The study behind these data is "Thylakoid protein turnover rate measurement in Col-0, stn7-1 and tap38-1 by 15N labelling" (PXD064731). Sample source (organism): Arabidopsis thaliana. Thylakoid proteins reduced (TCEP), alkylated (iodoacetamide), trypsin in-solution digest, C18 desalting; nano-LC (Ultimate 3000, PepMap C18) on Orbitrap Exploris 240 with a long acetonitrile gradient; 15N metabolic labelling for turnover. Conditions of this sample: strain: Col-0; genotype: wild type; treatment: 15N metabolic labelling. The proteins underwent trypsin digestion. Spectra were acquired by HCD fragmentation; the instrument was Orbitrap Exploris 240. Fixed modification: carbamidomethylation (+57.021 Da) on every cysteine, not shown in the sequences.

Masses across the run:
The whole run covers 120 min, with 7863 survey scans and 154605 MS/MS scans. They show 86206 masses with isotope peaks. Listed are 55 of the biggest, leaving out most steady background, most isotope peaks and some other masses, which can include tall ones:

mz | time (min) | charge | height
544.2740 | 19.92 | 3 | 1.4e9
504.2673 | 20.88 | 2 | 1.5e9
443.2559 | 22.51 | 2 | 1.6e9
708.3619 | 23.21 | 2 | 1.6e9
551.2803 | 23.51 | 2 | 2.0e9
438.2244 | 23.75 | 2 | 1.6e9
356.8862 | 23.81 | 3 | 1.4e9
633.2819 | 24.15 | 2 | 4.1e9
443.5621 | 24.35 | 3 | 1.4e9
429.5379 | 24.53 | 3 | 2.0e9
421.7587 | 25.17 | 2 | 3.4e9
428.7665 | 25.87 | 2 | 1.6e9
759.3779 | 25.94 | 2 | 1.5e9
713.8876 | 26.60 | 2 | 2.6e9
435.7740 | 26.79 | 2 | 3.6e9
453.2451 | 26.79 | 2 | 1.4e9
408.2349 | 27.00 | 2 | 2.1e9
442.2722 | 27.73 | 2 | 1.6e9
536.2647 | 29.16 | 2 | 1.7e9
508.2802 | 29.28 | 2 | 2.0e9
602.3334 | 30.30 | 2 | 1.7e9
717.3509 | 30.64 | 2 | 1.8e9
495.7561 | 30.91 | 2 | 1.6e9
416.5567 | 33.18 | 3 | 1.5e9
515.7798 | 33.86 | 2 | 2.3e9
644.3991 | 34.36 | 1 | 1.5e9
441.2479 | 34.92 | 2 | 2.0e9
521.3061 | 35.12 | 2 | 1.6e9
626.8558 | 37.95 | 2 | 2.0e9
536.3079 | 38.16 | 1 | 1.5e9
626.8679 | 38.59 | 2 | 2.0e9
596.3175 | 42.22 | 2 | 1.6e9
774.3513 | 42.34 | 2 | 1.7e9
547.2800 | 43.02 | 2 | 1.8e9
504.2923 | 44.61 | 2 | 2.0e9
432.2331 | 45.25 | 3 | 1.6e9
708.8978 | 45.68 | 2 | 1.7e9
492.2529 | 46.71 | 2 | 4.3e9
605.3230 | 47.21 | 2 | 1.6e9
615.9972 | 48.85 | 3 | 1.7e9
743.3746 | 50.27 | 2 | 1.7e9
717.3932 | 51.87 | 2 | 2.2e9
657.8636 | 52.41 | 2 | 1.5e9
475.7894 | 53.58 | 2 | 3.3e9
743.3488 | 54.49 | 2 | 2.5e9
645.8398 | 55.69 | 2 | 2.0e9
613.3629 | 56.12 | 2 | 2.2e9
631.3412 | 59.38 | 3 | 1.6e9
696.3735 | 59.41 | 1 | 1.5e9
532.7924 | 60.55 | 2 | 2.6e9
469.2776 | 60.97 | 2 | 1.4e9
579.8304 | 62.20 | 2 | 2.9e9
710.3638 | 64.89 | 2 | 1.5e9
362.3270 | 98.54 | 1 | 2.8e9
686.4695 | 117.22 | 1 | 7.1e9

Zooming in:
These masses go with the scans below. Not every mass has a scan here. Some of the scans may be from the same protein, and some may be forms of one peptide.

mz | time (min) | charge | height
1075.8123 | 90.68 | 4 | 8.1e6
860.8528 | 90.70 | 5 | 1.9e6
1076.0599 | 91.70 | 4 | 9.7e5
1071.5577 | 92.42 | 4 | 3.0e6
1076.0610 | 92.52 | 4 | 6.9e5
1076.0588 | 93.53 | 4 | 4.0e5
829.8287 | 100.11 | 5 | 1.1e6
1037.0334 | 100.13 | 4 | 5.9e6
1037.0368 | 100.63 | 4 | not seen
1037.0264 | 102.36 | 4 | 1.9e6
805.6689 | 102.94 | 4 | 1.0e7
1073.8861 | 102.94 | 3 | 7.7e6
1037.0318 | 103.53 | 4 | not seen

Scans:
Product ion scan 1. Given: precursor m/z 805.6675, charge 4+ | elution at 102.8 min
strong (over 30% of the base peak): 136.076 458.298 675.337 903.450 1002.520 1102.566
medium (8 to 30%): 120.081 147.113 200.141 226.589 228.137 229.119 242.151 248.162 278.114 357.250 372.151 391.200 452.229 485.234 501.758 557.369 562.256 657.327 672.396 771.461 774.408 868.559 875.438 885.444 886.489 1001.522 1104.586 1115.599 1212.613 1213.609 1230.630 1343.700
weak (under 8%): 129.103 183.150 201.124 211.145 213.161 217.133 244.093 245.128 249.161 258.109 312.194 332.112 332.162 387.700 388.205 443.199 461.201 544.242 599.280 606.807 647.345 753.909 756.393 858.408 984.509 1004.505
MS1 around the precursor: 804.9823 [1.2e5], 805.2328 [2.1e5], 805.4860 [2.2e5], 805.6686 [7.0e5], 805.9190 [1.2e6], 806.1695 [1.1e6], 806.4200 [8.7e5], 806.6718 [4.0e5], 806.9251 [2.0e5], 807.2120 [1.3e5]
Candidate: PFSETLVEVLYNINEQLQTDDVDVPLTK
Confidence: very strong, 99%
Not ruled out: none found
From: ATP synthase gamma chain 1, chloroplastic (ATPC1, Q01908)
Assigned peaks: F immonium 120.081 | y1-H2O 129.103 | Y immonium 136.076 | y1 147.113 | internal PL-CO 183.150 | internal NI-CO 200.141 | internal VE-CO 201.124 | internal PL 211.145 | internal LV 213.161 | a2 217.133 | internal NI 228.137 | internal VE 229.119 | internal QL 242.151 | internal NE 244.093 | b2 245.128 | y2 248.162 | internal EQ 258.109 | internal YN 278.114 | internal PLT 312.194 | internal TDD 332.112 | b3 332.162 | internal NEQ 372.151 | internal LYN 391.200 | b4-H2O 443.199 | y4 458.298 | b4 461.201 | internal INEQ 485.234 | b5-H2O 544.242 | y5 557.369 | b5 562.256 | y11-H2O++ 606.807 | a6 647.345 | b6-H2O 657.327 | y6 672.396 | b6 675.337 | b7-H2O 756.393 | y7 771.461 | b7 774.408 | b8-H2O 885.444 | y8 886.489 | b8 903.450 | b9-H2O 984.509 | y9 1001.522 | b9 1002.520 | y10 1102.566 | b10 1115.599 | y11-H2O 1212.613 | y11-NH3 1213.609 | y11 1230.630 | y12 1343.700

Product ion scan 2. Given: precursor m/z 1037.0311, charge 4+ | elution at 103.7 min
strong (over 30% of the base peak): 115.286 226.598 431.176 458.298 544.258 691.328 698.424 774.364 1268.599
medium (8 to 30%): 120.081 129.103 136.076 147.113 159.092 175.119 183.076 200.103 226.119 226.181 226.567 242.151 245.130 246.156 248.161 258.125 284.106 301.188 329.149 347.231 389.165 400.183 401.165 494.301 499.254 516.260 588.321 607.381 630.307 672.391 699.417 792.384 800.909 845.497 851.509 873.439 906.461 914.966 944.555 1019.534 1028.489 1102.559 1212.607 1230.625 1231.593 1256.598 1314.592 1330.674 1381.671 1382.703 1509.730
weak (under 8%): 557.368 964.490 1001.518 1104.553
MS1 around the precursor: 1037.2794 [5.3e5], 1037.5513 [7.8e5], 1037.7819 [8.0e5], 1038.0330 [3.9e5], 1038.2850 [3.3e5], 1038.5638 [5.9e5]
Compared with scan 1, this peptide measures about 925.45 Da heavier. Recurring here: scan 1's y1, y2, y4, y5, y6, y9, y10 and y11.
Candidate: AQEAVVN(deam)GRPFSETLVEVLYNINEQLQTDDVDVPLTK
Confidence: moderate, 70%
Not ruled out: none found
From: ATP synthase gamma chain 1, chloroplastic (ATPC1, Q01908), if the peptide is right
Assigned peaks: F immonium 120.081 | y1-H2O 129.103 | Y immonium 136.076 | y1 147.113 | b2-NH3 183.076 | b2 200.103 | y2 248.161 | b3 329.149 | b4 400.183 | internal TDDV 431.176 | y4 458.298 | b5 499.254 | y5 557.368 | y6 672.391 | b15-NH3++ 792.384 | b15++ 800.909 | b17-NH3++ 906.461 | b17++ 914.966 | b18++ 964.490 | y9 1001.518 | y10 1102.559 | y11-H2O 1212.607 | y11 1230.625

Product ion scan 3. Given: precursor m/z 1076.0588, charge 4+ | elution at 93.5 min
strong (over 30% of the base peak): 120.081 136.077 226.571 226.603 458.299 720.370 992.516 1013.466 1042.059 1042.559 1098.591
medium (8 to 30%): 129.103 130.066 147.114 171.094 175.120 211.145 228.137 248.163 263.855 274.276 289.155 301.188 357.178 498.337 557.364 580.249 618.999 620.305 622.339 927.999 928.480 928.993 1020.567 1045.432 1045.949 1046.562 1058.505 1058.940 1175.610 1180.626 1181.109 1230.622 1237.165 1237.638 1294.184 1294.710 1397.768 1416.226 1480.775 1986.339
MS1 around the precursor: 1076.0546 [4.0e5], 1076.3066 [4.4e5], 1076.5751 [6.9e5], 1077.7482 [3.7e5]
Candidate: RAQEAVVNGRPFSETLVEVLYN(deam)INEQLQTDDVDVPLTK
Confidence: very weak, 35%
Not ruled out: none found
From: ATP synthase gamma chain 1, chloroplastic (ATPC1, Q01908), if the peptide is right
Assigned peaks: F immonium 120.081 | y1-H2O 129.103 | Y immonium 136.077 | y1 147.114 | y2 248.163 | internal INE 357.178 | y4 458.299 | y5 557.364 | b17+++ 618.999 | b17++ 927.999 | b18++ 992.516 | b19++ 1042.059 | b19++ isotope 1042.559 | b20++ 1098.591 | y11 1230.622 | b22++ 1237.638 | b23++ 1294.184

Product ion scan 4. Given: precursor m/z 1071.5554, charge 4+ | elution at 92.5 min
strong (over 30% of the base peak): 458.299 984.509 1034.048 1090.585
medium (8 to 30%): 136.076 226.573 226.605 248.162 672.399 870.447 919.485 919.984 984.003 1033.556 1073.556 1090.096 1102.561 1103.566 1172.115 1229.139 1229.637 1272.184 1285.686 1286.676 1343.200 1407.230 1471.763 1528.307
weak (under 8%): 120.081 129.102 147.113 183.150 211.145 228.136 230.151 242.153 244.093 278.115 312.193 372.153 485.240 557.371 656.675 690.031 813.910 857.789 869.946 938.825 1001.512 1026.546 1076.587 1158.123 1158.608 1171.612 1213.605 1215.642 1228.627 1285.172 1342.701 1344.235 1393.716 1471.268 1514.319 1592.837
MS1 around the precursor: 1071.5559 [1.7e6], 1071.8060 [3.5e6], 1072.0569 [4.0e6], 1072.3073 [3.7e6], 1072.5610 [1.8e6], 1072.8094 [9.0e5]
Candidate: RAQEAVVN(-nh3)GRPFSETLVEVLYNINEQLQTDDVDVPLTK
Confidence: very weak, 30%
Not ruled out: none found
From: ATP synthase gamma chain 1, chloroplastic (ATPC1, Q01908), if the peptide is right
Assigned peaks: F immonium 120.081 | y1-H2O 129.102 | Y immonium 136.076 | y1 147.113 | y2-H2O 230.151 | y2 248.162 | internal PLT 312.193 | internal NEQ 372.153 | y4 458.299 | b4 485.240 | y5 557.371 | y6 672.399 | b16++ 869.946 | b16++ isotope 870.447 | b17++ 919.485 | b17++ isotope 919.984 | b18++ 984.003 | y9 1001.512 | b19++ 1033.556 | b20++ 1090.096 | y10 1102.561 | y10 isotope 1103.566 | b21++ 1171.612 | y11-NH3 1213.605 | b22++ 1228.627 | b22++ isotope 1229.139 | b22++ 2nd isotope 1229.637 | b23++ 1285.172 | y13 1471.763

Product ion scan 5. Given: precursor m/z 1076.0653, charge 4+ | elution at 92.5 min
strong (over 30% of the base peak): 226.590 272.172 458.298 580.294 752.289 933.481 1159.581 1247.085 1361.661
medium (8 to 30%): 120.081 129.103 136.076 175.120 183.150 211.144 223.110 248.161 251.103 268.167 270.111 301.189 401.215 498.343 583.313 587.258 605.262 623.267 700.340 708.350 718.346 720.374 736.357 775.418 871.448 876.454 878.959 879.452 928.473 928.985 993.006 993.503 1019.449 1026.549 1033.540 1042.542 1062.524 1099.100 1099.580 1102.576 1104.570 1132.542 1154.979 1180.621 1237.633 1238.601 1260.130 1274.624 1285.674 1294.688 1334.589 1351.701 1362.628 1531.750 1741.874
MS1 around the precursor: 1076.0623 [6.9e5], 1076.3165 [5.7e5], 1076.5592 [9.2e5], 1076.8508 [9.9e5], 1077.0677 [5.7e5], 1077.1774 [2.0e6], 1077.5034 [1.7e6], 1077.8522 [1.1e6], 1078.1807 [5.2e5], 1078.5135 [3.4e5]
Compared with scan 1, this peptide measures about 1081.59 Da heavier. Shared peaks include scan 1's y2, y4 and y10.
Candidate: RAQEAVVN(deam)GRPFSETLVEVLYNINEQLQTDDVDVPLTK
Confidence: moderate, 70%
Not ruled out: RAQ(deam)EAVVNGRPFSETLVEVLYNINEQLQTDDVDVPLTK - very weak, 15%
The doubt is over which residue is modified.
From: ATP synthase gamma chain 1, chloroplastic (ATPC1, Q01908)
Assigned peaks (top candidate): F immonium 120.081 | y1-H2O 129.103 | Y immonium 136.076 | y2 248.161 | y4 458.298 | b16++ 878.959 | b17++ 928.473 | b18++ 993.006 | b18++ isotope 993.503 | b19-H2O++ 1033.540 | b19++ 1042.542 | b20++ 1099.100 | y10 1102.576 | b21++ 1180.621 | b22++ 1237.633 | b23-NH3++ 1285.674

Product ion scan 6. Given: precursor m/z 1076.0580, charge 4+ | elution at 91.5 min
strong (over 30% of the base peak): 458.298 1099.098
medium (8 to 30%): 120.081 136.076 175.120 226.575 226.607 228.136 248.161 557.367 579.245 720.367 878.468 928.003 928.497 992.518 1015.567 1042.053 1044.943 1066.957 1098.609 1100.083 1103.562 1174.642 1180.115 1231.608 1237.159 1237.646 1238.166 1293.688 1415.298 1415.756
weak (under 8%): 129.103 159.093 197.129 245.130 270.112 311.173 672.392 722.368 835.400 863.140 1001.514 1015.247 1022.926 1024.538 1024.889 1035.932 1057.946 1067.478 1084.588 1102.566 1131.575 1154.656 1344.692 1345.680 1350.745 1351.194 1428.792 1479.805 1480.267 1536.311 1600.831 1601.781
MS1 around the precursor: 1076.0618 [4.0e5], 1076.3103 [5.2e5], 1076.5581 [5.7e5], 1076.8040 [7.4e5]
Compared with scan 1, the neutral mass is about 1081.56 Da heavier. The peaks in common include that scan's y2, y4, y5, y6, y9 and y10.
Candidate: RAQEAVVNGRPFSETLVEVLYNINEQLQ(deam)TDDVDVPLTK
Confidence: moderate, 70%
Not ruled out: RAQEAVVNGRPFSETLVEVLYNIN(deam)EQLQTDDVDVPLTK - very weak, 5%
The doubt is over which residue is modified.
From: ATP synthase gamma chain 1, chloroplastic (ATPC1, Q01908), if the peptide is right
Assigned peaks (top candidate): F immonium 120.081 | y1-H2O 129.103 | Y immonium 136.076 | internal VP 197.129 | internal NI 228.136 | internal PF 245.130 | y2 248.161 | y4 458.298 | y5 557.367 | y6 672.392 | b16++ 878.468 | b17++ 928.003 | b17++ isotope 928.497 | b18++ 992.518 | y9 1001.514 | b19++ 1042.053 | b20++ 1098.609 | y10 1102.566 | y10 isotope 1103.562 | b21++ 1180.115 | y11 1231.608 | b22++ 1237.159 | b23++ 1293.688 | y12 1344.692 | y14 1601.781

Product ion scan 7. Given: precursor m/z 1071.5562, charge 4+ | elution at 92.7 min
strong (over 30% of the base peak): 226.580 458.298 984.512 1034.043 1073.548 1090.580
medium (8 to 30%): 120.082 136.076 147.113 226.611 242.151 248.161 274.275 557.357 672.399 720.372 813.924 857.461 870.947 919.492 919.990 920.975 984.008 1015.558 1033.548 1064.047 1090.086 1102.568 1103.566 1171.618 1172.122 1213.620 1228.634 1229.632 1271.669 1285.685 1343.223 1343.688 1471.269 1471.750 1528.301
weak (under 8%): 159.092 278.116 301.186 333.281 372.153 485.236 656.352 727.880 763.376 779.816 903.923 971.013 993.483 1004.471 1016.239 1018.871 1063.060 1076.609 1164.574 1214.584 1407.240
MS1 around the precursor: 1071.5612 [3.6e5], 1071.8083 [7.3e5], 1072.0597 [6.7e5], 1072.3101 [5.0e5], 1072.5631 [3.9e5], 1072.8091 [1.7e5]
Candidate: RAQ(-nh3)EAVVNGRPFSETLVEVLYNINEQLQTDDVDVPLTK
Confidence: very weak, 20%
Not ruled out: RAQEAVVN(-nh3)GRPFSETLVEVLYNINEQLQTDDVDVPLTK - very weak, 15%
The doubt is over which residue is modified.
From: ATP synthase gamma chain 1, chloroplastic (ATPC1, Q01908), if the peptide is right
Assigned peaks (top candidate): F immonium 120.082 | Y immonium 136.076 | y1 147.113 | y2 248.161 | internal NEQ 372.153 | y4 458.298 | internal INEQ 485.236 | y5 557.357 | y6 672.399 | b7-NH3 720.372 | y13-NH3++ 727.880 | b17++ 919.492 | b17++ isotope 919.990 | b18++ 984.008 | b18++ isotope 984.512 | b19++ 1033.548 | b19++ isotope 1034.043 | b20++ 1090.086 | y10 1102.568 | b21++ 1171.618 | b21++ isotope 1172.122 | b22++ 1228.634 | y12 1343.688 | y13 1471.750

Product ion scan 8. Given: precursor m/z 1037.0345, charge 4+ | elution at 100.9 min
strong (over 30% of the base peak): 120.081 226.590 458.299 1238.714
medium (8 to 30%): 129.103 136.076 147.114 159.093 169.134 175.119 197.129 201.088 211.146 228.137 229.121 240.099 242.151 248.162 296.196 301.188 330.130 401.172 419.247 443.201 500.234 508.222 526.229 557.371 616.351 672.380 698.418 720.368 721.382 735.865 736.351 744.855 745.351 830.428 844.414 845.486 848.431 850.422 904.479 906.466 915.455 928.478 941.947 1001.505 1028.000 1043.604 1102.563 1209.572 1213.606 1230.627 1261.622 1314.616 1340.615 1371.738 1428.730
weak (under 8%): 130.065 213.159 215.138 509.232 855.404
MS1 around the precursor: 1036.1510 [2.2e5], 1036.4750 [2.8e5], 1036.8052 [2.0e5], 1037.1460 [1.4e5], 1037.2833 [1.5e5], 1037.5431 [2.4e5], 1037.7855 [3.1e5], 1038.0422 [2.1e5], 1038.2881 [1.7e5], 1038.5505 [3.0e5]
Relative to scan 1, this peptide measures about 925.47 Da heavier. Recurring here: scan 1's y1, y2, y4, y5, y6, y9, y10 and y11.
Candidate: AQ(deam)EAVVNGRPFSETLVEVLYNINEQLQTDDVDVPLTK
Confidence: strong, 90%
Not ruled out: none found
From: ATP synthase gamma chain 1, chloroplastic (ATPC1, Q01908)
Assigned peaks: F immonium 120.081 | y1-H2O 129.103 | Y immonium 136.076 | y1 147.114 | b2 201.088 | y2 248.162 | b3 330.130 | b4 401.172 | y4 458.299 | b5 500.234 | y5 557.371 | y6 672.380 | b16++ 850.422 | y9 1001.505 | y10 1102.563 | y11-NH3 1213.606 | y11 1230.627

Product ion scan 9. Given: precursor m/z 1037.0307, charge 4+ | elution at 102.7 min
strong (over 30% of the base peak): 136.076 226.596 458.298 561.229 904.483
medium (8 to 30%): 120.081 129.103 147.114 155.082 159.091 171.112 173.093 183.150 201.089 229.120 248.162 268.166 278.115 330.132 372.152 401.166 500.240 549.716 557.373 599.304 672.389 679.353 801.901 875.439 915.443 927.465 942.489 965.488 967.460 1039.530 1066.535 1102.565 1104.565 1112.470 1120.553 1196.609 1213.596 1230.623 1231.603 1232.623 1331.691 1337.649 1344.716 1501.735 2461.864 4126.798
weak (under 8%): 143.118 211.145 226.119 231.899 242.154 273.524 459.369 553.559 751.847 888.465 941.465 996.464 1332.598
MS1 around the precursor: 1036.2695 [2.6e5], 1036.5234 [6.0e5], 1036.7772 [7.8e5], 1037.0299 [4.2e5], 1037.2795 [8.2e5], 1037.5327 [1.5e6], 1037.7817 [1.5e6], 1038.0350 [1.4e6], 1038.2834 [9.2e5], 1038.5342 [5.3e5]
Same precursor as scan 8, but 2 min later. Shared peaks include that scan's b5, y1, y2, y4, y5, y6, y10 and y11.
Candidate: AQ(deam)EAVVNGRPFSETLVEVLYNINEQLQTDDVDVPLTK
Confidence: strong, 90%
Not ruled out: none found
From: ATP synthase gamma chain 1, chloroplastic (ATPC1, Q01908)
Assigned peaks: F immonium 120.081 | y1-H2O 129.103 | Y immonium 136.076 | y1 147.114 | a2 173.093 | b2 201.089 | y2 248.162 | b3 330.132 | internal NEQ 372.152 | b4 401.166 | y4 458.298 | b5 500.240 | y5 557.373 | b6 599.304 | y6 672.389 | y10 1102.565 | y11-NH3 1213.596 | y11 1230.623 | b24++ 1337.649

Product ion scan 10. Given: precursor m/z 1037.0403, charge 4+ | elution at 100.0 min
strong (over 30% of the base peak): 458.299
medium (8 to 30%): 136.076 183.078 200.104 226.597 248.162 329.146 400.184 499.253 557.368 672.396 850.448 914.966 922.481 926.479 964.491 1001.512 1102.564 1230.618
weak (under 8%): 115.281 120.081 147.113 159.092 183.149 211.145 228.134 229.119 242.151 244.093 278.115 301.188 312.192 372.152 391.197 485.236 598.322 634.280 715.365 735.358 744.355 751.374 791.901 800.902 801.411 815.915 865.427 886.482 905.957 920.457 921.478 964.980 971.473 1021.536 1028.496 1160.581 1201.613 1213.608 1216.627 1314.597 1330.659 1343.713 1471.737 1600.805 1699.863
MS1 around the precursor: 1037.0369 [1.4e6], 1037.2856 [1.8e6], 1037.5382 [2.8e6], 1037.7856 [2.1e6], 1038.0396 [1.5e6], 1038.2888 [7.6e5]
Same precursor as scan 8. A modification may sit on another residue here, which would move the fragments between the two sites. Recurring here: that scan's y1, y2, y4, y5, y6, y9, y10 and y11.
Candidate: AQEAVVN(deam)GRPFSETLVEVLYNINEQLQTDDVDVPLTK
Confidence: strong, 85%
Not ruled out: none found
From: ATP synthase gamma chain 1, chloroplastic (ATPC1, Q01908)
Assigned peaks: F immonium 120.081 | Y immonium 136.076 | y1 147.113 | b2-NH3 183.078 | internal PL-CO 183.149 | b2 200.104 | internal PL 211.145 | internal NI 228.134 | internal VE 229.119 | internal QL 242.151 | internal NE 244.093 | y2 248.162 | internal YN 278.115 | internal PLT 312.192 | b3 329.146 | internal NEQ 372.152 | internal LYN 391.197 | b4 400.184 | y4 458.299 | internal INEQ 485.236 | b5 499.253 | y5 557.368 | b6 598.322 | y6 672.396 | b14-H2O++ 735.358 | b14++ 744.355 | b15-H2O++ 791.901 | b15++ 800.902 | b16++ 850.448 | y8 886.482 | b17-H2O++ 905.957 | b17++ 914.966 | b9 926.479 | b18++ 964.491 | y9 1001.512 | y10 1102.564 | y11-NH3 1213.608 | y11 1230.618 | y12 1343.713 | b15 1600.805 | b16 1699.863

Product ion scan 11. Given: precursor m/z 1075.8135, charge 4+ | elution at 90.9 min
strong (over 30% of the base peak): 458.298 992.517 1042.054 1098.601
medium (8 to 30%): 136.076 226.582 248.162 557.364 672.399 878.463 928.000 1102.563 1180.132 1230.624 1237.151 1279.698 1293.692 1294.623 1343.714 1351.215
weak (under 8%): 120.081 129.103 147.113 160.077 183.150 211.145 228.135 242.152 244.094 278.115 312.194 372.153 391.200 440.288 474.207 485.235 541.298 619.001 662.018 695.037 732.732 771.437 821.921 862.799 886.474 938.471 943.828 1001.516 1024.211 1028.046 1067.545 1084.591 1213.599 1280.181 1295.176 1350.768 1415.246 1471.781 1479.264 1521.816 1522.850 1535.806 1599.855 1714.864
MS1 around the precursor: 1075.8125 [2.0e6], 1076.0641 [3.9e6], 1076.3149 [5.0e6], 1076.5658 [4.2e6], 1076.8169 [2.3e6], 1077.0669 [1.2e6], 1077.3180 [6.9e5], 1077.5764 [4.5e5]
Against scan 1, this peptide measures about 1080.58 Da heavier. The peaks in common include that scan's y2, y4, y5, y6, y9, y10, y11 and y12.
Candidate: RAQEAVVNGRPFSETLVEVLYNINEQLQTDDVDVPLTK
Confidence: very strong, 99%
Not ruled out: none found
From: ATP synthase gamma chain 1, chloroplastic (ATPC1, Q01908)
Assigned peaks: F immonium 120.081 | y1-H2O 129.103 | Y immonium 136.076 | y1 147.113 | internal PL-CO 183.150 | internal PL 211.145 | internal NI 228.135 | internal QL 242.152 | internal NE 244.094 | y2 248.162 | internal YN 278.115 | internal PLT 312.194 | internal NEQ 372.153 | internal LYN 391.200 | y4-H2O 440.288 | y4 458.298 | internal INEQ 485.235 | b10++ 541.298 | y5 557.364 | b17+++ 619.001 | b18+++ 662.018 | y6 672.399 | b19+++ 695.037 | b20+++ 732.732 | b15++ 821.921 | b23+++ 862.799 | b16++ 878.463 | b17++ 928.000 | b25+++ 943.828 | b18++ 992.517 | y9 1001.516 | b27+++ 1024.211 | b19++ 1042.054 | b20++ 1098.601 | y10 1102.563 | b21++ 1180.132 | y11-NH3 1213.599 | y11 1230.624 | b22++ 1237.151 | b23++ 1293.692 | y12 1343.714 | b25++ 1415.246 | y13 1471.781 | b26++ 1479.264 | b27++ 1535.806 | b28++ 1599.855 | y15 1714.864

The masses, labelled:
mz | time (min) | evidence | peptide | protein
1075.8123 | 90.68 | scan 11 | RAQEAVVNGRPFSETLVEVLYNINEQLQTDDVDVPLTK | ATPC1
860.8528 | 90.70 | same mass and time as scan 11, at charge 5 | RAQEAVVNGRPFSETLVEVLYNINEQLQTDDVDVPLTK | ATPC1
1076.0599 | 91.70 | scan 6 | RAQEAVVNGRPFSETLVEVLYNINEQLQ(deam)TDDVDVPLTK (uncertain) | ATPC1, if the peptide is right
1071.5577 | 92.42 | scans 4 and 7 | RAQEAVVN(-nh3)GRPFSETLVEVLYNINEQLQTDDVDVPLTK (only a guess) | ATPC1, if the peptide is right
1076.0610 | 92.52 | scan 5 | RAQEAVVN(deam)GRPFSETLVEVLYNINEQLQTDDVDVPLTK (site uncertain) | ATPC1
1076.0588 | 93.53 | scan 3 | RAQEAVVNGRPFSETLVEVLYN(deam)INEQLQTDDVDVPLTK (only a guess) | ATPC1, if the peptide is right
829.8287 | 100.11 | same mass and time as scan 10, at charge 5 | AQEAVVN(deam)GRPFSETLVEVLYNINEQLQTDDVDVPLTK | ATPC1
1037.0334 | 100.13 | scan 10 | AQEAVVN(deam)GRPFSETLVEVLYNINEQLQTDDVDVPLTK | ATPC1
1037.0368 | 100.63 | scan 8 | AQ(deam)EAVVNGRPFSETLVEVLYNINEQLQTDDVDVPLTK | ATPC1
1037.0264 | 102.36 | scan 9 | AQ(deam)EAVVNGRPFSETLVEVLYNINEQLQTDDVDVPLTK | ATPC1
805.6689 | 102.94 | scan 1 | PFSETLVEVLYNINEQLQTDDVDVPLTK | ATPC1
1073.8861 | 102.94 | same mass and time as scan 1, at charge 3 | PFSETLVEVLYNINEQLQTDDVDVPLTK | ATPC1
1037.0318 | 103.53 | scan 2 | AQEAVVN(deam)GRPFSETLVEVLYNINEQLQTDDVDVPLTK (uncertain) | ATPC1, if the peptide is right

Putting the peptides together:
- Scans 1, 5, 8, 9, 10 and 11: 3 peptides of ATP synthase gamma chain 1, chloroplastic (ATPC1, Q01908). These scans cover residues 83-120 of its 373 residues. Scans 2, 3, 4, 6 and 7 may belong here too.